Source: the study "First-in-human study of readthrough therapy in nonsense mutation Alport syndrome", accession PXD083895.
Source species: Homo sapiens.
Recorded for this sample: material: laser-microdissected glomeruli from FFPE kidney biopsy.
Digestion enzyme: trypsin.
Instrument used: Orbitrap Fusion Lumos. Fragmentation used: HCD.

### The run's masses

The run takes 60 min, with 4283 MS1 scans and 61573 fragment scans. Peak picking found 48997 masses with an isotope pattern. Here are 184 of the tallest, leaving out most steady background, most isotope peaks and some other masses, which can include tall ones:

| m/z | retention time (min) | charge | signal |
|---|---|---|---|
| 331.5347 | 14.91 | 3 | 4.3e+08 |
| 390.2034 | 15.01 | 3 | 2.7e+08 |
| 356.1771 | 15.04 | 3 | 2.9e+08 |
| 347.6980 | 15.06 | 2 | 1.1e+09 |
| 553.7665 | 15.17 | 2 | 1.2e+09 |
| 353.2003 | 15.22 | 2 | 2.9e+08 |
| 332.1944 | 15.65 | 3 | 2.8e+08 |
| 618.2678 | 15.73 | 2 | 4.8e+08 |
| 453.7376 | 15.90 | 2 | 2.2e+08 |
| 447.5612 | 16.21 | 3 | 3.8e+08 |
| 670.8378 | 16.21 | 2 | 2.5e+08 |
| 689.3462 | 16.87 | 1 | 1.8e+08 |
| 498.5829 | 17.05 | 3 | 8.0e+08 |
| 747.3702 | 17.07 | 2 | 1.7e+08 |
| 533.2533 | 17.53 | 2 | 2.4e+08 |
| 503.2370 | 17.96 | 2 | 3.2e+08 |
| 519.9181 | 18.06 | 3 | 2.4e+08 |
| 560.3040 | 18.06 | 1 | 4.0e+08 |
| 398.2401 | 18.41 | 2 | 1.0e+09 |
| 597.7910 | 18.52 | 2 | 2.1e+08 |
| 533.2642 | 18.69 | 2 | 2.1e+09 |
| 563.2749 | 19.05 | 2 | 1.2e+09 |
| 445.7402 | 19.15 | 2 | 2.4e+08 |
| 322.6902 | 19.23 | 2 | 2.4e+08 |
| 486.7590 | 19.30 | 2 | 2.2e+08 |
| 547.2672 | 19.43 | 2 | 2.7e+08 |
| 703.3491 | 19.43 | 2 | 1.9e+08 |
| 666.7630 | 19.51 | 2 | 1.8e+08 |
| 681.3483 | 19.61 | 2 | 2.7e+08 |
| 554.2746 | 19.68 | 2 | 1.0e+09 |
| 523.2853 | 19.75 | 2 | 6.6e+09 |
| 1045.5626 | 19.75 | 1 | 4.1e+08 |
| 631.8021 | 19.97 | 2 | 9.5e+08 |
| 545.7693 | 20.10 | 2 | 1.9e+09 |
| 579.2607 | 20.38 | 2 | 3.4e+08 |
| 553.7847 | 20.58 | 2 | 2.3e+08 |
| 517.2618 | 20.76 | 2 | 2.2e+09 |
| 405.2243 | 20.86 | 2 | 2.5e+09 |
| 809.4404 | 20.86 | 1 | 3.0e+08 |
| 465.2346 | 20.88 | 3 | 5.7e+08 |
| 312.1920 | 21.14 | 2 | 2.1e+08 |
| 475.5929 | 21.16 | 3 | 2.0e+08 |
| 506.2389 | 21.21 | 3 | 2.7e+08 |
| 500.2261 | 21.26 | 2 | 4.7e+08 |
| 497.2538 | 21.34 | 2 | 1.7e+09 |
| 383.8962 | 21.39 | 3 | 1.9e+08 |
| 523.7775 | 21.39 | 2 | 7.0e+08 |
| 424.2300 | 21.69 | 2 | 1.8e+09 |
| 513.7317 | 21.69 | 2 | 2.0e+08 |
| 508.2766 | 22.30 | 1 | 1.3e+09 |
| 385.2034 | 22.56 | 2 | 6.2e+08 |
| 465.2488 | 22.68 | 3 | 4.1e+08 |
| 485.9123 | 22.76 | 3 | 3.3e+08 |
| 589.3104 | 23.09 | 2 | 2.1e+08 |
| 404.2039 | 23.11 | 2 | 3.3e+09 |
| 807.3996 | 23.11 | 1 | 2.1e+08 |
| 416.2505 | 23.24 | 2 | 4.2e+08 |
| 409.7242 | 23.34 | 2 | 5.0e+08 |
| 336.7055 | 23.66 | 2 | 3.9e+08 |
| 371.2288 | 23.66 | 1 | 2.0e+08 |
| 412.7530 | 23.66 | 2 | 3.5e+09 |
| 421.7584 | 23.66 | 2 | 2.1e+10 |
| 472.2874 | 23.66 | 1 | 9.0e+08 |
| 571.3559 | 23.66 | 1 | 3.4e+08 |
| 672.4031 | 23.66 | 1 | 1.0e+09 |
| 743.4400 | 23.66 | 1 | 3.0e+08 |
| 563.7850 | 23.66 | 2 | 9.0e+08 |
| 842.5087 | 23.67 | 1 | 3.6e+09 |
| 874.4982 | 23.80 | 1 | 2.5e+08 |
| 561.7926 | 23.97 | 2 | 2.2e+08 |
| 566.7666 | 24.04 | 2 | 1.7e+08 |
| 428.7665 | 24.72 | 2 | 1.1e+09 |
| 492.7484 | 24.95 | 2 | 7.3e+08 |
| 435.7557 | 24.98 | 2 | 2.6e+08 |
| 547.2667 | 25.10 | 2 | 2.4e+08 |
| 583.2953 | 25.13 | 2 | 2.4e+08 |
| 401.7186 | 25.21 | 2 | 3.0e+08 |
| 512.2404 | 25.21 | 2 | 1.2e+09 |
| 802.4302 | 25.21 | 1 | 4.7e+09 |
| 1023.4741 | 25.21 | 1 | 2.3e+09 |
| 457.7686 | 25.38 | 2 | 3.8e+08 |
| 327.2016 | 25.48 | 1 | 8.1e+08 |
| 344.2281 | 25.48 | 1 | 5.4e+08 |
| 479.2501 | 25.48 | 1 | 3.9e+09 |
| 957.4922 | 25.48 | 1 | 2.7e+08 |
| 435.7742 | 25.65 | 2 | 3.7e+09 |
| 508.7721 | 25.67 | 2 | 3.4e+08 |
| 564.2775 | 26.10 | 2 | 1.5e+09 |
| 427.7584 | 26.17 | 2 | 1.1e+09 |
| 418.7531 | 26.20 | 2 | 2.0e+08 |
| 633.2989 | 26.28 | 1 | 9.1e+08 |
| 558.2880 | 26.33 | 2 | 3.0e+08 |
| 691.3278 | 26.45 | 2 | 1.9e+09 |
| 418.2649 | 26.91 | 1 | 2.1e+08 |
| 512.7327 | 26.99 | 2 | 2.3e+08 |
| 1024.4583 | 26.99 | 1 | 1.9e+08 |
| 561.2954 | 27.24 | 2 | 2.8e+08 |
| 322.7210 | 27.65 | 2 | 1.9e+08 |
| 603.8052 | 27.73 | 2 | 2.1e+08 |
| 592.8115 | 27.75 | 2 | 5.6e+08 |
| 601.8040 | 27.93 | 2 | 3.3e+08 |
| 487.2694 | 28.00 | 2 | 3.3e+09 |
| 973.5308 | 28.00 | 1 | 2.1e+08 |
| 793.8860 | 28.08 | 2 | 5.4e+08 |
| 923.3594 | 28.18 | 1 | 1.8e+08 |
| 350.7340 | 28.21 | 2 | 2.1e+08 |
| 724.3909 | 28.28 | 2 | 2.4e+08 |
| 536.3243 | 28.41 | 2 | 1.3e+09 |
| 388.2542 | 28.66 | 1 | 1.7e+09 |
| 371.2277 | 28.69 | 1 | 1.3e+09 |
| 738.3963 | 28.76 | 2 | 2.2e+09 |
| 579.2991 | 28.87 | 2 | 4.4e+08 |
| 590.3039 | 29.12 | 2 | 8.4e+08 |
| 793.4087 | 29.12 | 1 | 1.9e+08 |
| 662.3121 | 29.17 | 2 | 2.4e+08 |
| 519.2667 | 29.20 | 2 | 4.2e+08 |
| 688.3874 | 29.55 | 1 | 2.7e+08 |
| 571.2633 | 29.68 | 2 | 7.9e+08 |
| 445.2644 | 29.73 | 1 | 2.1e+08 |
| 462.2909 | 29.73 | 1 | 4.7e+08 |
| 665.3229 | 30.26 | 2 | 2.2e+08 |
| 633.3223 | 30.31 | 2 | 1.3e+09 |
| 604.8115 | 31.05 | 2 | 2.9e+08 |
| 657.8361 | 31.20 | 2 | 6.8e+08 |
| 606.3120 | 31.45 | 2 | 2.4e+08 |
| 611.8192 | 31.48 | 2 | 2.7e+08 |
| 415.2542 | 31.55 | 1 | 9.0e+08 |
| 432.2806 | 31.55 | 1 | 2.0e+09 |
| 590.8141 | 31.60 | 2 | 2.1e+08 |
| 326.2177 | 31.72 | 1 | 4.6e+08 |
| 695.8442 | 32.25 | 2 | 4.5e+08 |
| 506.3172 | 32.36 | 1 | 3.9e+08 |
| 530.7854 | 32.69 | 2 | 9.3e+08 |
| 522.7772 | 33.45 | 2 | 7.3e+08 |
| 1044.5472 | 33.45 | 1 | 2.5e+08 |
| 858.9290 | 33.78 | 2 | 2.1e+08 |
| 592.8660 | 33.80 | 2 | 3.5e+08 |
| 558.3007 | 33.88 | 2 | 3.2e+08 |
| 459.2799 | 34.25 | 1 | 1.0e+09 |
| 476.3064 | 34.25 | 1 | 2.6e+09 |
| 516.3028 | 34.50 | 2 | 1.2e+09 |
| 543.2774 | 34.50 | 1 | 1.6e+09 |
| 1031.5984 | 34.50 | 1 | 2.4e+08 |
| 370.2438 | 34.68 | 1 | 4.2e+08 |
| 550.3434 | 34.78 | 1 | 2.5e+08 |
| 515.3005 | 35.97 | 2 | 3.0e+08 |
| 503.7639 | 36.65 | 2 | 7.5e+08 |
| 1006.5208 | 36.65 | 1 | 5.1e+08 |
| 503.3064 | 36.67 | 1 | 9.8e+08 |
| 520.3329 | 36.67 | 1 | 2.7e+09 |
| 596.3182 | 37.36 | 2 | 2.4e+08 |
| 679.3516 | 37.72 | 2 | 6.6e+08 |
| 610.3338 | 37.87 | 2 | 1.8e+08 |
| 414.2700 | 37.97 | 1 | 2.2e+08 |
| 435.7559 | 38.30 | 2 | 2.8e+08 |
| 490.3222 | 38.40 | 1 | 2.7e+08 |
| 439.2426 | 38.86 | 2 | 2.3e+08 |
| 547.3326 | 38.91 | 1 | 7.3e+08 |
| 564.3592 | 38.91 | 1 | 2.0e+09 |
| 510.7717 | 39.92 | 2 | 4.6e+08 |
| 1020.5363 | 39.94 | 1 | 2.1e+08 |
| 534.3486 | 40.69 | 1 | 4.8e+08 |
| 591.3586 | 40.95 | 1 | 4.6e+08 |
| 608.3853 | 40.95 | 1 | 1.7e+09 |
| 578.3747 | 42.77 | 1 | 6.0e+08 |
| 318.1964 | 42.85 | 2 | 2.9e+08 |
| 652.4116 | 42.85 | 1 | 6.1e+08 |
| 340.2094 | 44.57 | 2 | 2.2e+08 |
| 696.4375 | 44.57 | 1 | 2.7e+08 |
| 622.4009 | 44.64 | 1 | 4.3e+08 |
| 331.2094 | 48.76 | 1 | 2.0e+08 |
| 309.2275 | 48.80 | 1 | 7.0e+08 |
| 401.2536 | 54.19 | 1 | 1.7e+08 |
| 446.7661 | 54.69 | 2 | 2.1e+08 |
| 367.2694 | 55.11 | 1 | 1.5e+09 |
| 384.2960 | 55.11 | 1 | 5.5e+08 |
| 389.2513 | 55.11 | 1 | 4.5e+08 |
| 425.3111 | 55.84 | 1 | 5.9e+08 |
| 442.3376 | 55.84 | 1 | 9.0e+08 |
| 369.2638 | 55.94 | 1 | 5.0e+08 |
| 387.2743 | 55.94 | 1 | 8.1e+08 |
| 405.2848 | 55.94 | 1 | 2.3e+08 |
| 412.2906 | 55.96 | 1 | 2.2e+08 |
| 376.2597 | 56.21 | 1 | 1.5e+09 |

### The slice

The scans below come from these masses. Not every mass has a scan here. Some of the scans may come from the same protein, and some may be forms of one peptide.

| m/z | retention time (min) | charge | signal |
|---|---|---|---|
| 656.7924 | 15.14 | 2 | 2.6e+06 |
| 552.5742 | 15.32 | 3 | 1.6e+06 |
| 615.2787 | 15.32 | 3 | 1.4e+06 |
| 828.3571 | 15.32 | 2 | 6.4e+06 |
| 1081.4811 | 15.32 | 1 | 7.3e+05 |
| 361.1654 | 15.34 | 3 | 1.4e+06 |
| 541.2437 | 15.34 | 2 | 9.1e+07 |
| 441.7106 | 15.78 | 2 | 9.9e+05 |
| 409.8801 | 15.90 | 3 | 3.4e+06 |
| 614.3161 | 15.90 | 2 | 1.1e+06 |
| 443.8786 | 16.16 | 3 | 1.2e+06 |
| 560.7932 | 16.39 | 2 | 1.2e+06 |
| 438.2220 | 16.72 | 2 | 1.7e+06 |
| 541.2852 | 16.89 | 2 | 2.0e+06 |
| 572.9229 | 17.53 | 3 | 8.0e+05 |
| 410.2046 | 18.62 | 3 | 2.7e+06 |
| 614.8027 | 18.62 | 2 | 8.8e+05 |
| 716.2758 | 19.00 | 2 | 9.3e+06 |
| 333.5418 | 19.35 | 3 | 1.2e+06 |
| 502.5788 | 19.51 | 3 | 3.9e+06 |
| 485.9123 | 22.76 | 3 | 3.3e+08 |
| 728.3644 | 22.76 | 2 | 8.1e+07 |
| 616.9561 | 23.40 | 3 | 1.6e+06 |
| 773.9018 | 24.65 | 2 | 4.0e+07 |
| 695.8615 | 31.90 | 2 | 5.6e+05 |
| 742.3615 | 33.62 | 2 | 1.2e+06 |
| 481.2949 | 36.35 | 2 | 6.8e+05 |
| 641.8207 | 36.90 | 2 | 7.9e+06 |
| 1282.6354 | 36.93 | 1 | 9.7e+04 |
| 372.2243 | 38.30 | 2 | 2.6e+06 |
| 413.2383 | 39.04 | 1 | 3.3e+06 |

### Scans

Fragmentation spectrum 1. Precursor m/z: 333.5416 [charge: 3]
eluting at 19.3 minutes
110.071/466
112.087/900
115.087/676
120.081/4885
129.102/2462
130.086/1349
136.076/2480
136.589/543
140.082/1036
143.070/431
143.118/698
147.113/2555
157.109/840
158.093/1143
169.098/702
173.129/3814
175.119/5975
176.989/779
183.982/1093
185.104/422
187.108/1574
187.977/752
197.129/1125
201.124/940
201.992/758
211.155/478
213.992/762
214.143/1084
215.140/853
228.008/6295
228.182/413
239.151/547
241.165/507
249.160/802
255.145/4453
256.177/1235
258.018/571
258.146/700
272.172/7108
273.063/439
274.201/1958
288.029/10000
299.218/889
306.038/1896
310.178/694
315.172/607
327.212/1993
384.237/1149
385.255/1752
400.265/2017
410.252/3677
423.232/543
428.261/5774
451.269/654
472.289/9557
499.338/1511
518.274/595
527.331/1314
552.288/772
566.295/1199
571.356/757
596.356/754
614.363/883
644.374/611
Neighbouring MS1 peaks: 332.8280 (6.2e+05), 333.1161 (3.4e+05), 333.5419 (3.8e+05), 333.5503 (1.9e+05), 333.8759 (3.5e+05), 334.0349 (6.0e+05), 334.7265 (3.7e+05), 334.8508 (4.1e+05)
Fragment matches:
| m/z | ion |
|---|---|
| 175.119 | y1 |
| 272.172 | y2 |
| 136.589 | y2^2 |
| 385.255 | y3 |
| 472.289 | y4 |
| 571.356 | y5 |
| 256.177 | b2 |
| 327.212 | b3 |
| 428.261 | b4 |
| 527.331 | b5 |
| 614.363 | b6 |
| 157.109 | y1-H2O |
| 158.093 | y1-NH3 |
| 255.145 | y2-NH3 |
| 239.151 | b2-NH3 |
| 120.081 | b2-NH3^2 |
| 410.252 | b4-H2O |
| 596.356 | b6-H2O |
| 228.182 | a2 |
| 299.218 | a3 |
| 400.265 | a4 |
| 499.338 | a5 |
| 169.098 | internal-VS-H2O |
| 173.129 | internal-TV-CO |
| 187.108 | internal-VS |
| 201.124 | internal-TV |
| 112.087 | immonium R-NH3 |
ID: VRATVSLPR
How sure: 55%
Close rivals: VRATSVLPR - 20%; anything else - 25%
The order of two neighbouring residues is in doubt.

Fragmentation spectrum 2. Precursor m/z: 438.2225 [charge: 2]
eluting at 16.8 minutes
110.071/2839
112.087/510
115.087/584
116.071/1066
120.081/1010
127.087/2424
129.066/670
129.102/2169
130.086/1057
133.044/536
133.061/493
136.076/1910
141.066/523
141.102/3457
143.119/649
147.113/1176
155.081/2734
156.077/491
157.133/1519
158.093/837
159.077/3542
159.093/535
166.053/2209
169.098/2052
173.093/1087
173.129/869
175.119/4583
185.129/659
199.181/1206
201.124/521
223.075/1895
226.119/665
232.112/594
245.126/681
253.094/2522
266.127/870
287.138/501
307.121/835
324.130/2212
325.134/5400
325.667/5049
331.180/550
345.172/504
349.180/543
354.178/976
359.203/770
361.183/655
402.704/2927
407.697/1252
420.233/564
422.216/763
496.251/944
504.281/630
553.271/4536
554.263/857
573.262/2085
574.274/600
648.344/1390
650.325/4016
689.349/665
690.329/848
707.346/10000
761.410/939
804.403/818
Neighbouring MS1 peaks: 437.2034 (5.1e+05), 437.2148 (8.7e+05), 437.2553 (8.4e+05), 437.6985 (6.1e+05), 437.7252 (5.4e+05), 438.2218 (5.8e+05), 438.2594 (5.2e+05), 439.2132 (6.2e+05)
Fragment matches:
| m/z | ion |
|---|---|
| 175.119 | y1 |
| 349.180 | y3 |
| 496.251 | y4 |
| 553.271 | y5 |
| 650.325 | y6 |
| 325.667 | y6^2 |
| 707.346 | y7 |
| 354.178 | y7^2 |
| 804.403 | y8 |
| 402.704 | y8^2 |
| 169.098 | b2 |
| 226.119 | b3 |
| 158.093 | y1-NH3 |
| 245.126 | y2-NH3 |
| 690.329 | y7-NH3 |
| 345.172 | y7-H2O^2 |
| 141.102 | a2 |
| 127.087 | internal-PG-CO |
| 155.081 | internal-PG |
| 112.087 | immonium R-NH3 |
| 120.081 | immonium F |
ID: APGPGFSSR
How sure: 99%
From: Keratin, type II cytoskeletal 80 (KRT80, Q6KB66) (or a close relative), a common contaminant

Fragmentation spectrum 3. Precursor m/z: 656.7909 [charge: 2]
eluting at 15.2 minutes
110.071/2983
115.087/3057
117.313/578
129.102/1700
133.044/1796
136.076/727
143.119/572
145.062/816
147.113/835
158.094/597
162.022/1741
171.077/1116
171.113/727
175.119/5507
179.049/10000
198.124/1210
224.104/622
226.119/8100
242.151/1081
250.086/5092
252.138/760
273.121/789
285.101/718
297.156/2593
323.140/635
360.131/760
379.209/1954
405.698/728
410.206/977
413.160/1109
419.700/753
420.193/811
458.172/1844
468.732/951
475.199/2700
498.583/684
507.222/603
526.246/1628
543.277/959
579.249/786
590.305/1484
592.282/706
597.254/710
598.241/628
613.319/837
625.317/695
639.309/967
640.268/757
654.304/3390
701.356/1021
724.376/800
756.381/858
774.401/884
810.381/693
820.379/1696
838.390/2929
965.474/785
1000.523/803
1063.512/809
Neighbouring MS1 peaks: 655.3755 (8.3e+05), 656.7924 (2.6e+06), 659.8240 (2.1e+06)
Fragment matches:
| m/z | ion |
|---|---|
| 179.049 | y1 |
| 250.086 | y2 |
| 475.199 | y4 |
| 242.151 | b2 |
| 379.209 | b3 |
| 526.246 | b4 |
| 654.304 | b5 |
| 838.390 | b7 |
| 419.700 | b7^2 |
| 458.172 | y4-NH3 |
| 590.305 | b5-CH4SO |
| 820.379 | b7-H2O |
| 297.156 | internal-PQA |
| 410.206 | internal-QPSP |
| 413.160 | internal-QHM(+15.99) |
| 110.071 | immonium H |
| 133.044 | immonium C(cam) |
ID: IQHM(+15.99)QPSPQAC(+57.02)
How sure: 99%
From: Ribonuclease 7 (RNASE7, Q9H1E1)

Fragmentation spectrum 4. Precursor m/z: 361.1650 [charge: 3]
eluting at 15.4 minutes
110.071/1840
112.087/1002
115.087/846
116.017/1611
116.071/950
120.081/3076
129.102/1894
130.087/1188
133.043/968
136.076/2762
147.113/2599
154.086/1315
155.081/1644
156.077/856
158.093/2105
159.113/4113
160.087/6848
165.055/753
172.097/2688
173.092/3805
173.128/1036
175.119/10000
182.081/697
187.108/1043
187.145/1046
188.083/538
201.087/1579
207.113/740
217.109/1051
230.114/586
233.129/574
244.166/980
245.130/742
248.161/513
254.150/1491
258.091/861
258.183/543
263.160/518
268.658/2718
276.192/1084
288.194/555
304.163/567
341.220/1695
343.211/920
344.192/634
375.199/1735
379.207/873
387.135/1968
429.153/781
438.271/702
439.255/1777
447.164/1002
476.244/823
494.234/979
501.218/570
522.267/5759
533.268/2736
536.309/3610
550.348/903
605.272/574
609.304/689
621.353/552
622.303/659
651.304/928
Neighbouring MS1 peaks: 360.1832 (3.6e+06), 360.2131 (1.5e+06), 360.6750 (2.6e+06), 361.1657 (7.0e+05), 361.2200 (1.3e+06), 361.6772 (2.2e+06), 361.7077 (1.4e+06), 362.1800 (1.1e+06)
Fragment matches:
| m/z | ion |
|---|---|
| 147.113 | y1 |
| 244.166 | y2 |
| 341.220 | y3 |
| 438.271 | y4 |
| 258.091 | b2 |
| 387.135 | b3 |
| 129.102 | y1-H2O |
| 130.087 | y1-NH3 |
| 133.043 | a1 |
ID: C(+57.02)PEPC(+57.02)PPPK
How sure: 90%
From: Small proline-rich protein 2D (SPRR2D, P22532) (or a close relative)

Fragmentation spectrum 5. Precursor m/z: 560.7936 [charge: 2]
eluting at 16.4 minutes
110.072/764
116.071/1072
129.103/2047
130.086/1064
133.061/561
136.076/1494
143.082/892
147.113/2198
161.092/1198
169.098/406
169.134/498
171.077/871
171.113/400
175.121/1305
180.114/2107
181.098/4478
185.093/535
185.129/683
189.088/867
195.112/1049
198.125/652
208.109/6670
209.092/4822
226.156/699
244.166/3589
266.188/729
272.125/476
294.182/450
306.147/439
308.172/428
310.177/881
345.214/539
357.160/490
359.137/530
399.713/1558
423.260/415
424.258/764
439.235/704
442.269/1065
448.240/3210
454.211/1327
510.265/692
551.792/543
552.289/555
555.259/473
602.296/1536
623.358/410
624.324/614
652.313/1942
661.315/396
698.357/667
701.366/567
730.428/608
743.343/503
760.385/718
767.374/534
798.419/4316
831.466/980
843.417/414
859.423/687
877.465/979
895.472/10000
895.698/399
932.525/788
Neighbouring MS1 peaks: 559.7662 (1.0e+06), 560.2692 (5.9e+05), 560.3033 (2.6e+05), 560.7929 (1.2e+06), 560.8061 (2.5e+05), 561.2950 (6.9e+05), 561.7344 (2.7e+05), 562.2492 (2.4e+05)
Fragment matches:
| m/z | ion |
|---|---|
| 147.113 | y1 |
| 244.166 | y2 |
| 345.214 | y3 |
| 442.269 | y4 |
| 602.296 | y5 |
| 701.366 | y6 |
| 798.419 | y7 |
| 399.713 | y7^2 |
| 895.472 | y8 |
| 448.240 | y8^2 |
| 129.103 | y1-H2O |
| 130.086 | y1-NH3 |
| 226.156 | y2-H2O |
| 424.258 | y4-H2O |
| 877.465 | y8-H2O |
| 439.235 | y8-H2O^2 |
| 208.109 | b2-H2O |
| 209.092 | b2-NH3 |
| 306.147 | b3-NH3 |
| 661.315 | b6-H2O |
| 859.423 | b8-H2O |
| 198.125 | a2 |
| 551.792 | prec-H2O^2 |
| 195.112 | internal-PP |
| 294.182 | internal-PPV |
| 357.160 | internal-PVC(+57.02) |
| 359.137 | internal-C(+57.02)PT |
| 454.211 | internal-PPVC(+57.02) |
| 555.259 | internal-PVC(+57.02)PT |
| 652.313 | internal-PPVC(+57.02)PT |
| 552.289 | prec-H2O^2 iso1 |
ID: QPPPVC(+57.02)PTPK
How sure: 99%
From: Small proline-rich protein 2D (SPRR2D, P22532) (or a close relative)

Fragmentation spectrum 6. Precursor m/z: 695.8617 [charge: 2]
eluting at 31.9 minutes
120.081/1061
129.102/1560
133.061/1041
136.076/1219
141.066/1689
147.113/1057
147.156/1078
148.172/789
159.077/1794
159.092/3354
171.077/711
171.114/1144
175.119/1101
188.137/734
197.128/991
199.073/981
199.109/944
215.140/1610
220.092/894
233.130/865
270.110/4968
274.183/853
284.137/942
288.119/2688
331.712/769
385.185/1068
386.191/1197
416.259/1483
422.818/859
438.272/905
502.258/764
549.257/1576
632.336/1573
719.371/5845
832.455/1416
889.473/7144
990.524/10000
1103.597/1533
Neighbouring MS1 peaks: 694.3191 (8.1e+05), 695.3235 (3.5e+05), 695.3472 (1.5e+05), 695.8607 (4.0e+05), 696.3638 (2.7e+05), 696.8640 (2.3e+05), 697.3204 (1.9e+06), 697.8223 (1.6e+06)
Fragment matches:
| m/z | ion |
|---|---|
| 175.119 | y1 |
| 416.259 | y4 |
| 632.336 | y6 |
| 719.371 | y7 |
| 832.455 | y8 |
| 889.473 | y9 |
| 990.524 | y10 |
| 1103.597 | y11 |
| 159.077 | b2 |
| 288.119 | b3 |
| 502.258 | b5 |
| 141.066 | b2-H2O |
| 270.110 | b3-H2O |
| 171.114 | internal-GL |
| 197.128 | internal-IT-H2O |
| 215.140 | internal-IT |
ID: ASEITGLSSEGLAR
How sure: 99%
From: Three prime repair exonuclease 2 (TREX2, Q9BQ50)

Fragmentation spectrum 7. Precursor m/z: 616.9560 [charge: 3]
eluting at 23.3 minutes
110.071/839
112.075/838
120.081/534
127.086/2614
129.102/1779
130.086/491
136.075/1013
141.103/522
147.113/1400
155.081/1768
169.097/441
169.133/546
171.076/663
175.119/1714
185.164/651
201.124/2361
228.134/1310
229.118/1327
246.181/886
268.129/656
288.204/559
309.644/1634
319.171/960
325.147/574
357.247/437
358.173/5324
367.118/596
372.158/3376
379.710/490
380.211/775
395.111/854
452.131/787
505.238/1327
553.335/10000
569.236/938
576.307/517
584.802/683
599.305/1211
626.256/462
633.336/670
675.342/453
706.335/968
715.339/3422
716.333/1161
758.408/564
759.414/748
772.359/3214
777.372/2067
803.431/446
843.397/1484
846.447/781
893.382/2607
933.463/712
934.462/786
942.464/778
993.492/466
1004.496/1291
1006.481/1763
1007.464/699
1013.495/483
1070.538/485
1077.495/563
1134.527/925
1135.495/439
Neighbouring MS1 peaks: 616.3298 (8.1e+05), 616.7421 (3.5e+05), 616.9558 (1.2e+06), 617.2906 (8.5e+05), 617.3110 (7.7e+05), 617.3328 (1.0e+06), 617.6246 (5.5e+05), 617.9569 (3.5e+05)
Fragment matches:
| m/z | ion |
|---|---|
| 175.119 | y1 |
| 319.171 | y3 |
| 505.238 | y5 |
| 309.644 | y6^2 |
| 715.339 | y7 |
| 358.173 | y7^2 |
| 772.359 | y8 |
| 843.397 | y9 |
| 1013.495 | y11 |
| 706.335 | y15^2 |
| 155.081 | b2 |
| 268.129 | b3 |
| 325.147 | b4 |
| 569.236 | b6 |
| 626.256 | b7 |
| 893.382 | b10 |
| 1006.481 | b11 |
| 1077.495 | b12 |
| 1134.527 | b13 |
| 127.086 | a2 |
| 171.076 | internal-P(+15.99)G |
ID: GPP(+15.99)GP(+15.99)MGPP(+15.99)GLAGPP(+15.99)GESGR
How sure: 35%
Close rivals: GPP(+15.99)GPM(+15.99)GPP(+15.99)GLAGPP(+15.99)GESGR - 25%; anything else - 40%
These differ only in where the modification sits.
From: Collagen alpha-1(I) chain (COL1A1, P02452), if the peptide is right

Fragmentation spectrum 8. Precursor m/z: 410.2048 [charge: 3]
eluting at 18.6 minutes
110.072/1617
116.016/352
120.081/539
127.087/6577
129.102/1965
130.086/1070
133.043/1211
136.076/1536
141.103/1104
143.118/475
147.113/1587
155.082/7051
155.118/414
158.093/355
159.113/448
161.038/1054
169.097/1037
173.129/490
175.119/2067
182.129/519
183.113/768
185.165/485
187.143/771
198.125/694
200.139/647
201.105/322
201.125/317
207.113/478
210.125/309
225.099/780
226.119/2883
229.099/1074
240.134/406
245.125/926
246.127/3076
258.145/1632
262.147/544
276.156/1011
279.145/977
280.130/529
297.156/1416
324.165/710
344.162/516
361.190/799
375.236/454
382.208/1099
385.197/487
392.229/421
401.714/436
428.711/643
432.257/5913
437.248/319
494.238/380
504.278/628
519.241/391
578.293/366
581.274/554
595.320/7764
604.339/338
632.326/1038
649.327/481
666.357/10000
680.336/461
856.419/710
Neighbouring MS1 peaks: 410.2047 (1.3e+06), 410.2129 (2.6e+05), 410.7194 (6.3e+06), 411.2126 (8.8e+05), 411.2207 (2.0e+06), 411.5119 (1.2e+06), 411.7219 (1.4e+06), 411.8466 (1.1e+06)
Fragment matches:
| m/z | ion |
|---|---|
| 147.113 | y1 |
| 276.156 | y2 |
| 519.241 | y4 |
| 632.326 | y5 |
| 385.197 | y6^2 |
| 856.419 | y7 |
| 428.711 | y7^2 |
| 129.102 | y1-H2O |
| 130.086 | y1-NH3 |
| 258.145 | y2-H2O |
| 133.043 | a1 |
| 246.127 | a2 |
| 110.072 | immonium H |
ID: C(+57.02)IVSHLQDEK
How sure: 95%
From: Laminin subunit beta-2 (LAMB2, P55268)

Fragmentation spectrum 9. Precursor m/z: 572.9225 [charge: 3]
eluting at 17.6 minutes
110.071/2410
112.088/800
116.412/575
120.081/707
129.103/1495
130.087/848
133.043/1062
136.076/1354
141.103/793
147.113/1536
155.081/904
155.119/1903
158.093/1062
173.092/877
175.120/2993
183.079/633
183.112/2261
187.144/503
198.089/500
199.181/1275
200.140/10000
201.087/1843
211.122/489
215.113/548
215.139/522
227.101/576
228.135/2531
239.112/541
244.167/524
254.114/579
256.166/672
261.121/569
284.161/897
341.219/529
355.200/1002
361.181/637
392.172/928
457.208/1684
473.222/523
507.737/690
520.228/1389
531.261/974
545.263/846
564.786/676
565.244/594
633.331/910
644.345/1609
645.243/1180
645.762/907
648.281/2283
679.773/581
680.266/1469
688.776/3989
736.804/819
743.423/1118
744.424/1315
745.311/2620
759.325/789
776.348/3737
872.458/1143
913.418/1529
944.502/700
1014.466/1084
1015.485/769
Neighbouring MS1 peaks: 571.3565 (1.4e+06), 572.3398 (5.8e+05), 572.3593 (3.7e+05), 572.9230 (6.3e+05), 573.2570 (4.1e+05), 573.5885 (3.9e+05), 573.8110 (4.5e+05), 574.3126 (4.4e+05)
Fragment matches:
| m/z | ion |
|---|---|
| 175.120 | y1 |
| 392.172 | y3 |
| 520.228 | y4 |
| 648.281 | y5 |
| 776.348 | y6 |
| 913.418 | y7 |
| 457.208 | y7^2 |
| 1014.466 | y8 |
| 507.737 | y8^2 |
| 565.244 | y9^2 |
| 688.776 | y11^2 |
| 745.311 | y12^2 |
| 228.135 | b2 |
| 341.219 | b3 |
| 158.093 | y1-NH3 |
| 759.325 | y6-NH3 |
| 679.773 | y11-H2O^2 |
| 680.266 | y11-NH3^2 |
| 736.804 | y12-NH3^2 |
| 200.140 | a2 |
| 239.112 | internal-TH |
| 110.071 | immonium H |
| 112.088 | immonium R-NH3 |
| 133.043 | immonium C(cam) |
ID: NLLSC(+57.02)DTHQQQGC(+57.02)R
How sure: 99%
From: Tubulointerstitial nephritis antigen-like (TINAGL1, Q9GZM7)

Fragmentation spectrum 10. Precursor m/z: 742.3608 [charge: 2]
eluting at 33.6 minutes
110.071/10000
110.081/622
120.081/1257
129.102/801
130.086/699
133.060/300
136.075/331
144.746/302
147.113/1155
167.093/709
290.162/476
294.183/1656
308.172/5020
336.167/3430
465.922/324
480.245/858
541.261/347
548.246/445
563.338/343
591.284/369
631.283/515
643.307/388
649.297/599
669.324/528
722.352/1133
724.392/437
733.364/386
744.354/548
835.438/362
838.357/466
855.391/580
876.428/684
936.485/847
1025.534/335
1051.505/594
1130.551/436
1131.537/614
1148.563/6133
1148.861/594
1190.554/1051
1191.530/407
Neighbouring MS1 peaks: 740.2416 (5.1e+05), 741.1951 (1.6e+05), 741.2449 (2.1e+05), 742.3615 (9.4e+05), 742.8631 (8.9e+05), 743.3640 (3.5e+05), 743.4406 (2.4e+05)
Fragment matches:
| m/z | ion |
|---|---|
| 147.113 | y1 |
| 294.183 | y2 |
| 480.245 | y4 |
| 722.352 | y6 |
| 835.438 | y7 |
| 936.485 | y8 |
| 1051.505 | y9 |
| 1148.563 | y10 |
| 643.307 | y11^2 |
| 336.167 | b3 |
| 548.246 | b5 |
| 649.297 | b6 |
| 876.428 | b8 |
| 1190.554 | b11 |
| 129.102 | y1-H2O |
| 130.086 | y1-NH3 |
| 591.284 | y5-NH3 |
| 1130.551 | y10-H2O |
| 1131.537 | y10-NH3 |
| 631.283 | b6-H2O |
| 744.354 | b7-H2O |
| 308.172 | a3 |
| 733.364 | prec-H2O^2 |
| 541.261 | internal-PDTLN |
| 669.324 | internal-PDTLNQ |
| 110.071 | immonium H |
| 120.081 | immonium F |
ID: (+27.99)-LGHPDTLNQGEFK
How sure: 85%
Close rivals: anything else - 15%
From: Protein S100-A9 (S100A9, P06702)

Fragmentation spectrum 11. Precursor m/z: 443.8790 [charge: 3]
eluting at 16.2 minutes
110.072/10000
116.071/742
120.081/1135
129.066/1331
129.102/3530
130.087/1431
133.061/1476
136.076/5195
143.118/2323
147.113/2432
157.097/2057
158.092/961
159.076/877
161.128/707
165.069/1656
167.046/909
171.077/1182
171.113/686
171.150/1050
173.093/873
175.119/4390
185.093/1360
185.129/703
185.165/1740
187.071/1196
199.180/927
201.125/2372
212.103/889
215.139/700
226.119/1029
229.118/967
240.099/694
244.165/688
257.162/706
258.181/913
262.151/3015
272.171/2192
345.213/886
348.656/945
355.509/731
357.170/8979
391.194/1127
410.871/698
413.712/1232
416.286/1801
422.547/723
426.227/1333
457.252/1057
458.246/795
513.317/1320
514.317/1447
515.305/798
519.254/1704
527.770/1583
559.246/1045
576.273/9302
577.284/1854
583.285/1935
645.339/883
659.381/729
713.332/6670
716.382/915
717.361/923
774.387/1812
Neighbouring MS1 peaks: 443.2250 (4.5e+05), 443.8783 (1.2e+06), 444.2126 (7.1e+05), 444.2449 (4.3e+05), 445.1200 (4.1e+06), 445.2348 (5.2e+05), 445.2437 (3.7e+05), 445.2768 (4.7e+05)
Fragment matches:
| m/z | ion |
|---|---|
| 175.119 | y1 |
| 262.151 | y2 |
| 391.194 | y3 |
| 519.254 | y4 |
| 576.273 | y5 |
| 713.332 | y6 |
| 357.170 | y6^2 |
| 413.712 | y7^2 |
| 527.770 | y9^2 |
| 158.092 | y1-NH3 |
| 559.246 | y5-NH3 |
| 348.656 | y6-NH3^2 |
| 583.285 | y10-NH3^2 |
| 212.103 | b2-CH4SO |
| 422.547 | prec-CH4SO^3 |
| 201.125 | internal-DL-CO |
| 229.118 | internal-DL |
| 110.072 | immonium H |
ID: M(+15.99)QDLIHGQESR
How sure: 99%
From: Nuclear receptor-interacting protein 2 (NRIP2, Q9BQI9)

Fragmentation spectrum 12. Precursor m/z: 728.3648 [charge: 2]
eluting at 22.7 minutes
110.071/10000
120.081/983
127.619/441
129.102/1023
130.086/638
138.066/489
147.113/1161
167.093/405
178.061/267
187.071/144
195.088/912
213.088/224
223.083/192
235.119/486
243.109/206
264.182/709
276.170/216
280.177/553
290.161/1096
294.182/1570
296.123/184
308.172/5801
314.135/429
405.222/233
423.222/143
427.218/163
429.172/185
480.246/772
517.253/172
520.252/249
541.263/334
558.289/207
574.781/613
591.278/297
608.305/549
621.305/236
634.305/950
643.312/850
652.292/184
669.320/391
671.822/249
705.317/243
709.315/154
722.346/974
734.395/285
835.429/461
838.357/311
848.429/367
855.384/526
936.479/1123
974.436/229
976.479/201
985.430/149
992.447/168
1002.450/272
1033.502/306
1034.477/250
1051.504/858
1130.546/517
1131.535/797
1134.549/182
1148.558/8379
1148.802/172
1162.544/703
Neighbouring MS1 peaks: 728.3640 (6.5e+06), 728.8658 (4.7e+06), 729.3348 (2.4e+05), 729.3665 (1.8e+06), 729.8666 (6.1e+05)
Against scan 10, the neutral mass is about 27.99 Da lighter. Shared peaks include that scan's y2, y4, y6, y7, y8, y9, y10 and y11^2. Shifted by that mass: scan 10's b3 to 308.172, b5 to 520.252, b6 to 621.305, b8 to 848.429, b11 to 1162.544.
Fragment matches:
| m/z | ion |
|---|---|
| 147.113 | y1 |
| 294.182 | y2 |
| 423.222 | y3 |
| 480.246 | y4 |
| 608.305 | y5 |
| 722.346 | y6 |
| 835.429 | y7 |
| 936.479 | y8 |
| 1051.504 | y9 |
| 1148.558 | y10 |
| 574.781 | y10^2 |
| 643.312 | y11^2 |
| 671.822 | y12^2 |
| 308.172 | b3 |
| 405.222 | b4 |
| 520.252 | b5 |
| 621.305 | b6 |
| 848.429 | b8 |
| 976.479 | b9 |
| 1033.502 | b10 |
| 517.253 | b10^2 |
| 1162.544 | b11 |
| 129.102 | y1-H2O |
| 130.086 | y1-NH3 |
| 276.170 | y2-H2O |
| 591.278 | y5-NH3 |
| 705.317 | y6-NH3 |
| 1034.477 | y9-NH3 |
| 1130.546 | y10-H2O |
| 1131.535 | y10-NH3 |
| 634.305 | y11-H2O^2 |
| 290.161 | b3-H2O |
| 280.177 | a3 |
| 1134.549 | a11 |
| 167.093 | internal-GH-CO |
| 187.071 | internal-GE |
| 195.088 | internal-GH |
| 213.088 | internal-PD |
| 235.119 | internal-HP |
| 243.109 | internal-NQ |
| 296.123 | internal-PDT-H2O |
| 314.135 | internal-PDT |
| 427.218 | internal-PDTL |
| 429.172 | internal-NQGE |
| 541.263 | internal-PDTLN |
| 669.320 | internal-PDTLNQ |
| 110.071 | immonium H |
| 120.081 | immonium F |
ID: LGHPDTLNQGEFK
How sure: 99%
From: Protein S100-A9 (S100A9, P06702)

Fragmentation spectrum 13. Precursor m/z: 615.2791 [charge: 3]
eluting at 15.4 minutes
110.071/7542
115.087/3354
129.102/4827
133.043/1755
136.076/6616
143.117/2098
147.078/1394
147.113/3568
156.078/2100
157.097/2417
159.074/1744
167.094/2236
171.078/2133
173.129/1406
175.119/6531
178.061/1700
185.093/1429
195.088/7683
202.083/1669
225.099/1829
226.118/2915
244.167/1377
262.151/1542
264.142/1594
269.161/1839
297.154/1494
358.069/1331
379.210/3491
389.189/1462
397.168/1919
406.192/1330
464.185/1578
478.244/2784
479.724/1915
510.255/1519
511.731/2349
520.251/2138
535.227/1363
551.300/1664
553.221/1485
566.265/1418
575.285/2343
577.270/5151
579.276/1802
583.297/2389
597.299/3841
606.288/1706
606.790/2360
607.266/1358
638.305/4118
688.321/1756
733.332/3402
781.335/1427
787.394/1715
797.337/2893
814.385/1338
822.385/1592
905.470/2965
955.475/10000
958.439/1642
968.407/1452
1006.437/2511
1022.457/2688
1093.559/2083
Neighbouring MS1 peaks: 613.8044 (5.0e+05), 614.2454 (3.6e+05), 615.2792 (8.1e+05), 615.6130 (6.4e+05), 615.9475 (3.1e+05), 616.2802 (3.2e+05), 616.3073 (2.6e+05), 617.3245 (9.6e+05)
Fragment matches:
| m/z | ion |
|---|---|
| 147.113 | y1 |
| 566.265 | y5 |
| 797.337 | y7 |
| 1022.457 | y9 |
| 511.731 | y9^2 |
| 733.332 | y13^2 |
| 379.210 | b3 |
| 510.255 | b4 |
| 638.305 | b5 |
| 822.385 | b7 |
| 129.102 | y1-H2O |
| 110.071 | immonium H |
| 133.043 | immonium C(cam) |
ID: IQHMQPSPQAC(+57.02)NSAM(+15.99)K
How sure: 90%
From: Ribonuclease 7 (RNASE7, Q9H1E1)

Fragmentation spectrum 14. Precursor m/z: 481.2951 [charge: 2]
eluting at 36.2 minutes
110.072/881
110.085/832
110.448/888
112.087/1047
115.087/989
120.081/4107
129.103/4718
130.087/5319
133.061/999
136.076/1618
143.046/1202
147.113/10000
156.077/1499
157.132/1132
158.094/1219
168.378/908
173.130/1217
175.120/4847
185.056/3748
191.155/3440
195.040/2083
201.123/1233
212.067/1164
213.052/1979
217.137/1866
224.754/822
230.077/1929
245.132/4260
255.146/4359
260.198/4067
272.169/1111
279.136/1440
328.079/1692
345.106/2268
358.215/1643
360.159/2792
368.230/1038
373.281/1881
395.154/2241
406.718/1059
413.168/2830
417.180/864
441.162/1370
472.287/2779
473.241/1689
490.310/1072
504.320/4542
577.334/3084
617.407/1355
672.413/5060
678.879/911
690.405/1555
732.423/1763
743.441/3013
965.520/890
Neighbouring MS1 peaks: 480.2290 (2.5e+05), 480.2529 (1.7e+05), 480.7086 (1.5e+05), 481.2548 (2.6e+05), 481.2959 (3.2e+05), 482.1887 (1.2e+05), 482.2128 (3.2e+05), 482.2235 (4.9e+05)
Fragment matches:
| m/z | ion |
|---|---|
| 175.120 | y1 |
| 272.169 | y2 |
| 472.287 | y4 |
| 490.310 | b4 |
| 577.334 | b5 |
| 690.405 | b6 |
| 158.094 | y1-NH3 |
| 255.146 | y2-NH3 |
| 368.230 | y3-NH3 |
| 672.413 | b6-H2O |
| 112.087 | immonium R-NH3 |
| 136.076 | immonium Y |
ID: KVVYSLPR
How sure: 90%
From: Neurobeachin (NBEA, Q8NFP9)

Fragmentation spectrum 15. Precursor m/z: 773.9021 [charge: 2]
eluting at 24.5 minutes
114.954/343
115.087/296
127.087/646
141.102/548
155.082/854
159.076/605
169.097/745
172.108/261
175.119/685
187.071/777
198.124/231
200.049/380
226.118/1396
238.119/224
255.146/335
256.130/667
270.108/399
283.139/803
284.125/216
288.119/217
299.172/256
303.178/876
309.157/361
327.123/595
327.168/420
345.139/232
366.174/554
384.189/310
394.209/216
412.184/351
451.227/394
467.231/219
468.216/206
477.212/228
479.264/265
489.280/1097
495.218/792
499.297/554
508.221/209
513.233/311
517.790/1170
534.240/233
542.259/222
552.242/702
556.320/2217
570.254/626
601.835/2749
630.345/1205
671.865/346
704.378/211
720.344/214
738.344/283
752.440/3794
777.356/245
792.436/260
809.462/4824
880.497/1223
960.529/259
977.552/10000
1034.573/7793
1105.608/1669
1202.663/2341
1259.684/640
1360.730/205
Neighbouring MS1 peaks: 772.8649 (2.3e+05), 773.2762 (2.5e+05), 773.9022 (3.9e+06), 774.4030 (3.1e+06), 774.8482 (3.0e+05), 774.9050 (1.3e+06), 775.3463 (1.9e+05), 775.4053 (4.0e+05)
Fragment matches:
| m/z | ion |
|---|---|
| 175.119 | y1 |
| 303.178 | y3 |
| 499.297 | y5 |
| 556.320 | y6 |
| 752.440 | y8 |
| 809.462 | y9 |
| 880.497 | y10 |
| 977.552 | y11 |
| 489.280 | y11^2 |
| 1034.573 | y12 |
| 517.790 | y12^2 |
| 1105.608 | y13 |
| 1202.663 | y14 |
| 601.835 | y14^2 |
| 1259.684 | y15 |
| 630.345 | y15^2 |
| 1360.730 | y16 |
| 187.071 | b2 |
| 288.119 | b3 |
| 345.139 | b4 |
| 513.233 | b6 |
| 570.254 | b7 |
| 738.344 | b9 |
| 792.436 | y9-NH3 |
| 960.529 | y11-NH3 |
| 671.865 | y16-H2O^2 |
| 270.108 | b3-H2O |
| 495.218 | b6-H2O |
| 552.242 | b7-H2O |
| 777.356 | b10-H2O |
| 159.076 | a2 |
| 542.259 | a7 |
| 127.087 | internal-GP-CO |
| 141.102 | internal-PA-CO |
| 155.082 | internal-GP |
| 169.097 | internal-PA |
| 226.118 | internal-GPA |
| 238.119 | internal-TGP-H2O |
| 256.130 | internal-TGP |
| 283.139 | internal-GPAG |
| 327.168 | internal-TGPA |
| 394.209 | internal-PAGPA |
| 451.227 | internal-PAGPAG |
| 479.264 | internal-PAGPVG |
ID: GETGPAGPAGPVGPVGAR
How sure: 99%
From: Collagen alpha-1(I) chain (COL1A1, P02452)

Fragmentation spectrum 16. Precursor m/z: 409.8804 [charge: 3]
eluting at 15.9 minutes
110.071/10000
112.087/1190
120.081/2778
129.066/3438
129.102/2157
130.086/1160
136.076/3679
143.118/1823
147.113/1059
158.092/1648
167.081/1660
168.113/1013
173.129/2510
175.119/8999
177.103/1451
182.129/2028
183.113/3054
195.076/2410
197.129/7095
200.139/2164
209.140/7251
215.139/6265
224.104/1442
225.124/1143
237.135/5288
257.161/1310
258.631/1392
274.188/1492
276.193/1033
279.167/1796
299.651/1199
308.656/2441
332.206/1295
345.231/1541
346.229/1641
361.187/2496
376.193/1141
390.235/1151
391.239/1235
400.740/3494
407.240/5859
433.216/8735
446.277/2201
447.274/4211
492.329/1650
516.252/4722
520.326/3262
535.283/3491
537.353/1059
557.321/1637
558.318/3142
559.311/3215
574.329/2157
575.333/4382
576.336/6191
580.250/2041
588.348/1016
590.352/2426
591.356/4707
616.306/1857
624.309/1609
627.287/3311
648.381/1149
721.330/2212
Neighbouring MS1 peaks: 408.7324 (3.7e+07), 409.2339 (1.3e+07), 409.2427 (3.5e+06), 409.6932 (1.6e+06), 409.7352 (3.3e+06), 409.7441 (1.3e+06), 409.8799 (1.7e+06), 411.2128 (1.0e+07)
Fragment matches:
| m/z | ion |
|---|---|
| 175.119 | y1 |
| 376.193 | y3 |
| 433.216 | y4 |
| 580.250 | y5 |
| 237.135 | b2 |
| 407.240 | b4 |
| 520.326 | b5 |
| 648.381 | b6 |
| 158.092 | y1-NH3 |
| 516.252 | y5-CH4SO |
| 332.206 | b3-H2O |
| 209.140 | a2 |
| 492.329 | a5 |
| 110.071 | immonium H |
| 112.087 | immonium R-NH3 |
ID: HVIGLQM(+15.99)GSNR
How sure: 99%
From: Transgelin (TAGLN, Q01995)

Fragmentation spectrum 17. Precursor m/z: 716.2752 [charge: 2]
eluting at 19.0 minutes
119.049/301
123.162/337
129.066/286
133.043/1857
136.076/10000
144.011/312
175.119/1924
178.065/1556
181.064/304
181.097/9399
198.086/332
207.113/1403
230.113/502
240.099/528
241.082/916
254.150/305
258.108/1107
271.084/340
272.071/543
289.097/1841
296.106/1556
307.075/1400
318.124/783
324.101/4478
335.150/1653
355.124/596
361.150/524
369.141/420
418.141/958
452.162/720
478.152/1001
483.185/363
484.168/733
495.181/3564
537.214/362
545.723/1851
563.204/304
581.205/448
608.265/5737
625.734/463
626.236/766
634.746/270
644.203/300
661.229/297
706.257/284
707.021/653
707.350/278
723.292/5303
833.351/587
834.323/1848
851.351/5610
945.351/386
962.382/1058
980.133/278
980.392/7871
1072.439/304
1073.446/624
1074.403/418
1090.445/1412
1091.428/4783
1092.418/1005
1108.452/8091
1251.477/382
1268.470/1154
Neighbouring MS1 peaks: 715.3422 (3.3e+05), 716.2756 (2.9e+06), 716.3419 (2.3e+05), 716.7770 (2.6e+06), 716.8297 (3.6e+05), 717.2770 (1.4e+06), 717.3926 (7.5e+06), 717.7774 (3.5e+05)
Fragment matches:
| m/z | ion |
|---|---|
| 175.119 | y1 |
| 335.150 | y2 |
| 495.181 | y3 |
| 608.265 | y4 |
| 723.292 | y5 |
| 851.351 | y6 |
| 980.392 | y7 |
| 1108.452 | y8 |
| 634.746 | y9^2 |
| 324.101 | b2 |
| 452.162 | b3 |
| 581.205 | b4 |
| 318.124 | y2-NH3 |
| 478.152 | y3-NH3 |
| 834.323 | y6-NH3 |
| 962.382 | y7-H2O |
| 1090.445 | y8-H2O |
| 1091.428 | y8-NH3 |
| 545.723 | y8-H2O^2 |
| 625.734 | y9-H2O^2 |
| 626.236 | y9-NH3^2 |
| 296.106 | a2 |
| 230.113 | internal-QE-CO |
| 240.099 | internal-QE-H2O |
| 258.108 | internal-QE |
| 289.097 | internal-C(+57.02)Q |
| 418.141 | internal-C(+57.02)QE |
| 133.043 | immonium C(cam) |
| 136.076 | immonium Y |
ID: YC(+57.02)QEQDLC(+57.02)C(+57.02)R
How sure: 99%
From: Tubulointerstitial nephritis antigen-like (TINAGL1, Q9GZM7)

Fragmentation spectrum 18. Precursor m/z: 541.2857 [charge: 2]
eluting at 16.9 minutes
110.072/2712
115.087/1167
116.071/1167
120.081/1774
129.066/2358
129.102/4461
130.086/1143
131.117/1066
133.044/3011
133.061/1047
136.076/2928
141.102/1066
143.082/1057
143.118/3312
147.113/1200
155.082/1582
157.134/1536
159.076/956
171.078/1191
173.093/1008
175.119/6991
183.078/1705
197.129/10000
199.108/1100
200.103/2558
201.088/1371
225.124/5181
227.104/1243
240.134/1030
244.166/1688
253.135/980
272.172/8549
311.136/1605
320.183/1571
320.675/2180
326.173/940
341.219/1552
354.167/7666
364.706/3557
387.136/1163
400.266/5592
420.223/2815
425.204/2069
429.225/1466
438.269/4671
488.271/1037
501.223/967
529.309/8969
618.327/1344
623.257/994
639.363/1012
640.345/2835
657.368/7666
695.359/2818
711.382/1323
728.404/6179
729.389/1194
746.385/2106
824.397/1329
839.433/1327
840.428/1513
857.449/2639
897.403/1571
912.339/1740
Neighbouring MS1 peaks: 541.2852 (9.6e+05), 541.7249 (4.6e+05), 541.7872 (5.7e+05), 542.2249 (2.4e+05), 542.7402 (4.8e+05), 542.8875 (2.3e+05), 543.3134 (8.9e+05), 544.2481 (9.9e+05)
Fragment matches:
| m/z | ion |
|---|---|
| 175.119 | y1 |
| 272.172 | y2 |
| 400.266 | y3 |
| 529.309 | y4 |
| 657.368 | y5 |
| 728.404 | y6 |
| 364.706 | y6^2 |
| 857.449 | y7 |
| 429.225 | y7^2 |
| 225.124 | b2 |
| 354.167 | b3 |
| 425.204 | b4 |
| 639.363 | y5-H2O |
| 640.345 | y5-NH3 |
| 320.183 | y5-H2O^2 |
| 320.675 | y5-NH3^2 |
| 711.382 | y6-NH3 |
| 839.433 | y7-H2O |
| 840.428 | y7-NH3 |
| 420.223 | y7-H2O^2 |
| 197.129 | a2 |
| 326.173 | a3 |
| 173.093 | internal-EA-CO |
| 183.078 | internal-EA-H2O |
| 200.103 | internal-AQ |
| 201.088 | internal-EA |
ID: (-17.03)-QIEAQEKPR
How sure: 99%
From: Spectrin beta chain, non-erythrocytic 1 (SPTBN1, Q01082)

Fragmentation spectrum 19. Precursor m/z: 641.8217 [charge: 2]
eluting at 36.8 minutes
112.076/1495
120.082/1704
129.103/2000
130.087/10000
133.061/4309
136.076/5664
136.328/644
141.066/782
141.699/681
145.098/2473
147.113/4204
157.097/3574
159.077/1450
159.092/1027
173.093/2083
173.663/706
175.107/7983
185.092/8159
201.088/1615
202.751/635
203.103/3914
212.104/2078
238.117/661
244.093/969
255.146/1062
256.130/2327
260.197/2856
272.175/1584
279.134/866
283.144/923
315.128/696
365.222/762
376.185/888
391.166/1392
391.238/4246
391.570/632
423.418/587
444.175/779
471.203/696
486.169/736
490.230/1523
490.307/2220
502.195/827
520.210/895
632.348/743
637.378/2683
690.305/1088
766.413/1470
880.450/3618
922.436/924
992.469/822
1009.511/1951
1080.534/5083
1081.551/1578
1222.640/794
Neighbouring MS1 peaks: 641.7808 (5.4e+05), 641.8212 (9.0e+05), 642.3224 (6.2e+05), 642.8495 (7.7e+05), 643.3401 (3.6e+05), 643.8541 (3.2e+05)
Fragment matches:
| m/z | ion |
|---|---|
| 147.113 | y1 |
| 260.197 | y2 |
| 391.238 | y3 |
| 490.307 | y4 |
| 637.378 | y5 |
| 766.413 | y6 |
| 880.450 | y7 |
| 1009.511 | y8 |
| 1080.534 | y9 |
| 203.103 | b2 |
| 129.103 | y1-H2O |
| 130.087 | y1-NH3 |
| 992.469 | y8-NH3 |
| 185.092 | b2-H2O |
| 256.130 | b3-H2O |
| 175.107 | a2 |
| 145.098 | internal-TA-CO |
| 173.093 | internal-TA |
| 201.088 | internal-AE |
| 244.093 | internal-EN |
| 315.128 | internal-AEN |
| 376.185 | internal-EFV |
| 444.175 | internal-AENE |
| 490.230 | internal-NEFV |
| 120.082 | immonium F |
ID: TTAENEFVMLK
How sure: 99%
From: Keratin, type II cytoskeletal 5 (KRT5, P13647) (or a close relative), a common contaminant

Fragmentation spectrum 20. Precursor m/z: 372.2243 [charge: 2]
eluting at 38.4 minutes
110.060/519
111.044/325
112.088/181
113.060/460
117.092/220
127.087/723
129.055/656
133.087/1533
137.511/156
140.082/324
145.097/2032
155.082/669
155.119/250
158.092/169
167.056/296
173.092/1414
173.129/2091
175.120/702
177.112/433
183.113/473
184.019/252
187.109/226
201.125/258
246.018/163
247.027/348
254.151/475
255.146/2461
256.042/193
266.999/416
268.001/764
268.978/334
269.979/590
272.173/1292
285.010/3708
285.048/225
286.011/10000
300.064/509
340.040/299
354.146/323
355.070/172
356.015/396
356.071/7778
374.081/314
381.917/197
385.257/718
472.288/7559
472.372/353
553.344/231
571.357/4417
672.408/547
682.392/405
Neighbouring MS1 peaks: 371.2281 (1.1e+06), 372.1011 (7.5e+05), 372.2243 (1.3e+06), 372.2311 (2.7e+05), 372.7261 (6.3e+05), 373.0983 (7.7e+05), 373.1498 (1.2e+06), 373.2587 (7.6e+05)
Fragment matches:
| m/z | ion |
|---|---|
| 175.120 | y1 |
| 272.173 | y2 |
| 385.257 | y3 |
| 472.288 | y4 |
| 571.357 | y5 |
| 672.408 | y6 |
| 173.092 | b2 |
| 158.092 | y1-NH3 |
| 255.146 | y2-NH3 |
| 553.344 | y5-H2O |
| 155.082 | b2-H2O |
| 254.151 | b3-H2O |
| 145.097 | a2 |
| 112.088 | immonium R-NH3 |
ID: ATVSLPR
How sure: 50%
Close rivals: ATSVLPR - 25%; anything else - 25%
The order of two neighbouring residues is in doubt.

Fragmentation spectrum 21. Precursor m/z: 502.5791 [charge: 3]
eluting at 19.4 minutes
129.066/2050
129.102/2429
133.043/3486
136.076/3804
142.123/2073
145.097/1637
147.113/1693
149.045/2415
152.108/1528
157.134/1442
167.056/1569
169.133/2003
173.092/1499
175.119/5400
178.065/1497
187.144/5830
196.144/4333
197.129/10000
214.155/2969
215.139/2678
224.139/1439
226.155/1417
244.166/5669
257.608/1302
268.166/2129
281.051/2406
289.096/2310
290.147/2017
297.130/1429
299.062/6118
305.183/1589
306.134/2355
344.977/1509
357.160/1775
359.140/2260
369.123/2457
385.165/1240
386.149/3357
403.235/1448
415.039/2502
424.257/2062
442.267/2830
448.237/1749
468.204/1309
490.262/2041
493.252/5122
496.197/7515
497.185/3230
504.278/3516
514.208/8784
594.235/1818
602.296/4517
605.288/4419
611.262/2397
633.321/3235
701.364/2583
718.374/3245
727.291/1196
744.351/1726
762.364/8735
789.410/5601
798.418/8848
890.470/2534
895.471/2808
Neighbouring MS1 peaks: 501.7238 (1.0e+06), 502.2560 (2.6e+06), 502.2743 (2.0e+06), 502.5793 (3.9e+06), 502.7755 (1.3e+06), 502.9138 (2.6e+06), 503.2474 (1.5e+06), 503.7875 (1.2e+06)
Relative to scan 5, the neutral mass is about 385.14 Da heavier. Shared peaks include scan 5's y1, y2, y4, y5, y6, y7, y8 and y8^2.
Fragment matches:
| m/z | ion |
|---|---|
| 147.113 | y1 |
| 244.166 | y2 |
| 442.267 | y4 |
| 602.296 | y5 |
| 701.364 | y6 |
| 798.418 | y7 |
| 895.471 | y8 |
| 448.237 | y8^2 |
| 386.149 | b3 |
| 514.208 | b4 |
| 611.262 | b5 |
| 129.102 | y1-H2O |
| 226.155 | y2-H2O |
| 424.257 | y4-H2O |
| 369.123 | b3-NH3 |
| 496.197 | b4-H2O |
| 497.185 | b4-NH3 |
| 594.235 | b5-NH3 |
| 357.160 | internal-PVC(+57.02) |
| 359.140 | internal-C(+57.02)PT |
| 133.043 | immonium C(cam) |
ID: QPC(+57.02)QPPPVC(+57.02)PTPK
How sure: 99%
From: Small proline-rich protein 2D (SPRR2D, P22532) (or a close relative)

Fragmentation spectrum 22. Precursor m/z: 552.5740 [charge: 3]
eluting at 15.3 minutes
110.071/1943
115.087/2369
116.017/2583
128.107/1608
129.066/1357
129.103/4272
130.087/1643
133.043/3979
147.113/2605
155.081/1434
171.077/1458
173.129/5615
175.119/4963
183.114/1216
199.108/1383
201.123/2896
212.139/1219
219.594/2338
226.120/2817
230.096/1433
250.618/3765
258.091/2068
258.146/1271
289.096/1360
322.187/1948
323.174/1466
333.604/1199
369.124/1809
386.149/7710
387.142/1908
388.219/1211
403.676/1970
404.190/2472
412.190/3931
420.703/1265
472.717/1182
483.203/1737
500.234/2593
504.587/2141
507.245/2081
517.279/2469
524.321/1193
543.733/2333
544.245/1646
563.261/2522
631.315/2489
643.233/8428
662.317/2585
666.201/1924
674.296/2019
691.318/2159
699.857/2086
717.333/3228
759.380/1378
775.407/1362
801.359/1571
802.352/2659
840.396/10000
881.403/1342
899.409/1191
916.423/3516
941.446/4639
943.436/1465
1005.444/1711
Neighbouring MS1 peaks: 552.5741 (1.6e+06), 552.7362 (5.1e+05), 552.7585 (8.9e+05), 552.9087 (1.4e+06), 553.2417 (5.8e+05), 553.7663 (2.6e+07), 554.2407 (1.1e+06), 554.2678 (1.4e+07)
Fragment matches:
| m/z | ion |
|---|---|
| 147.113 | y1 |
| 563.261 | y4 |
| 691.318 | y5 |
| 916.423 | y7 |
| 507.245 | y8^2 |
| 258.091 | b2 |
| 386.149 | b3 |
| 483.203 | b4 |
| 643.233 | b5 |
| 129.103 | y1-H2O |
| 130.087 | y1-NH3 |
| 258.146 | y2-NH3 |
| 674.296 | y5-NH3 |
| 802.352 | y6-NH3 |
| 899.409 | y7-NH3 |
| 369.124 | b3-NH3 |
| 133.043 | a1 |
| 230.096 | a2 |
| 323.174 | internal-PQP |
ID: C(+57.02)PQPC(+57.02)PPQQC(+57.02)QQK
How sure: 99%
From: Small proline-rich protein 2D (SPRR2D, P22532) (or a close relative)

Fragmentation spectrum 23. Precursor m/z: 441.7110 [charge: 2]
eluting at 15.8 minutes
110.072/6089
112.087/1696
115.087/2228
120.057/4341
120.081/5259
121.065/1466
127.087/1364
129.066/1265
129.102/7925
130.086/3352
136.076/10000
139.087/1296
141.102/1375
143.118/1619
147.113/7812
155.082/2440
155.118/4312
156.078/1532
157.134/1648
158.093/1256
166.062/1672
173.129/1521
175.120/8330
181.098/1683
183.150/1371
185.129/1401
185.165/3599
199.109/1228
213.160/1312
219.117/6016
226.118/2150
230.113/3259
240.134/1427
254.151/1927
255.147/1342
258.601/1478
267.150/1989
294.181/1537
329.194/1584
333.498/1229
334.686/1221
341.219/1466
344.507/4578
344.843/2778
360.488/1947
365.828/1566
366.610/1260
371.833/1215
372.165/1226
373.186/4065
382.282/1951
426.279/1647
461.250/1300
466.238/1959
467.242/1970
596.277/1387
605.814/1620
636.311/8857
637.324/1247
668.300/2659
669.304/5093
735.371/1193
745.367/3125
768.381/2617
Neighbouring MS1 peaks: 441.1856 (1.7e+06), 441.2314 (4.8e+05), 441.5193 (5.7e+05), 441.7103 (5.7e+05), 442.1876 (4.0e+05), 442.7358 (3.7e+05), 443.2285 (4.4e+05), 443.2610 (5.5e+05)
Fragment matches:
| m/z | ion |
|---|---|
| 175.120 | y1 |
| 329.194 | y3 |
| 636.311 | y6 |
| 735.371 | y7 |
| 158.093 | y1-NH3 |
| 255.147 | y2-NH3 |
| 240.134 | b3-CH4SO |
| 219.117 | a2 |
| 112.087 | immonium R-NH3 |
| 136.076 | immonium Y |
ID: M(+15.99)VGSYGPR
How sure: 98%
From: Rho GDP-dissociation inhibitor 2 (ARHGDIB, P52566) (or a close relative)

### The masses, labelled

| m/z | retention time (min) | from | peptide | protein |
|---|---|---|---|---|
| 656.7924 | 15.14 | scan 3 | IQHM(+15.99)QPSPQAC(+57.02) | RNASE7 |
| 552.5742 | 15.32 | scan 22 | C(+57.02)PQPC(+57.02)PPQQC(+57.02)QQK | SPRR2D (or a close relative) |
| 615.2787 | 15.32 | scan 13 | IQHMQPSPQAC(+57.02)NSAM(+15.99)K | RNASE7 |
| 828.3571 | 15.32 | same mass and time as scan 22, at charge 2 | C(+57.02)PQPC(+57.02)PPQQC(+57.02)QQK | SPRR2D (or a close relative) |
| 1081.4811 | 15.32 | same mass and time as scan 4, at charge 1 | C(+57.02)PEPC(+57.02)PPPK | SPRR2D (or a close relative) |
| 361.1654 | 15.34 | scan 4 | C(+57.02)PEPC(+57.02)PPPK | SPRR2D (or a close relative) |
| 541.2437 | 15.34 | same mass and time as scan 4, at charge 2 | C(+57.02)PEPC(+57.02)PPPK | SPRR2D (or a close relative) |
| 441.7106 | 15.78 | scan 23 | M(+15.99)VGSYGPR | ARHGDIB (or a close relative) |
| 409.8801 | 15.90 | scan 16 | HVIGLQM(+15.99)GSNR | TAGLN |
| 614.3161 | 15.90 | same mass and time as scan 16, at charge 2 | HVIGLQM(+15.99)GSNR | TAGLN |
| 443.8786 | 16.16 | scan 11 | M(+15.99)QDLIHGQESR | NRIP2 |
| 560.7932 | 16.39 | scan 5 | QPPPVC(+57.02)PTPK | SPRR2D (or a close relative) |
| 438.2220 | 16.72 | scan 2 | APGPGFSSR | KRT80 (or a close relative), a contaminant |
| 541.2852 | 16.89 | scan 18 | (-17.03)-QIEAQEKPR | SPTBN1 |
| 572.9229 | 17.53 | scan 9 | NLLSC(+57.02)DTHQQQGC(+57.02)R | TINAGL1 |
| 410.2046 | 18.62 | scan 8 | C(+57.02)IVSHLQDEK | LAMB2 |
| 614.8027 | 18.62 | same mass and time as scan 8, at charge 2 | C(+57.02)IVSHLQDEK | LAMB2 |
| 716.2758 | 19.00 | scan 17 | YC(+57.02)QEQDLC(+57.02)C(+57.02)R | TINAGL1 |
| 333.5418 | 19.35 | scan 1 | VRATVSLPR (uncertain) | - |
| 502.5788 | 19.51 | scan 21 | QPC(+57.02)QPPPVC(+57.02)PTPK | SPRR2D (or a close relative) |
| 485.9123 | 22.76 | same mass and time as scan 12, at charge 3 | LGHPDTLNQGEFK | S100A9 |
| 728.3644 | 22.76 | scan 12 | LGHPDTLNQGEFK | S100A9 |
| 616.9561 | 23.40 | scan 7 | GPP(+15.99)GP(+15.99)MGPP(+15.99)GLAGPP(+15.99)GESGR (only a guess) | COL1A1, if the peptide is right |
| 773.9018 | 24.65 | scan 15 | GETGPAGPAGPVGPVGAR | COL1A1 |
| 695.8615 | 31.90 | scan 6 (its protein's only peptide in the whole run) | ASEITGLSSEGLAR | TREX2 (rests on one peptide) |
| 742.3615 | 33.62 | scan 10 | (+27.99)-LGHPDTLNQGEFK | S100A9 |
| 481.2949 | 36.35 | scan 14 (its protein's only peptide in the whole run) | KVVYSLPR | NBEA (rests on one peptide) |
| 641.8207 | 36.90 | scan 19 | TTAENEFVMLK | KRT5 (or a close relative), a contaminant |
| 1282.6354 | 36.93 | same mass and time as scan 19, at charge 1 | TTAENEFVMLK | KRT5 (or a close relative), a contaminant |
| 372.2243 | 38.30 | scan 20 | ATVSLPR (only a guess) | - |
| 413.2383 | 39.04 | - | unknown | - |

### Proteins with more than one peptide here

- Scans 3 and 13: 2 peptides of Ribonuclease 7 (RNASE7, Q9H1E1). These scans cover residues 41-56 of its 156 residues.
- Scans 4, 5, 21 and 22: 4 peptides of Small proline-rich protein 2D (SPRR2D, P22532). These scans cover residues 10-31 and 41-53 of its 72 residues. Each could also come from a close relative.
- Scans 9 and 17: 2 peptides of Tubulointerstitial nephritis antigen-like (TINAGL1, Q9GZM7). These scans cover residues 47-56 and 258-271 of its 467 residues.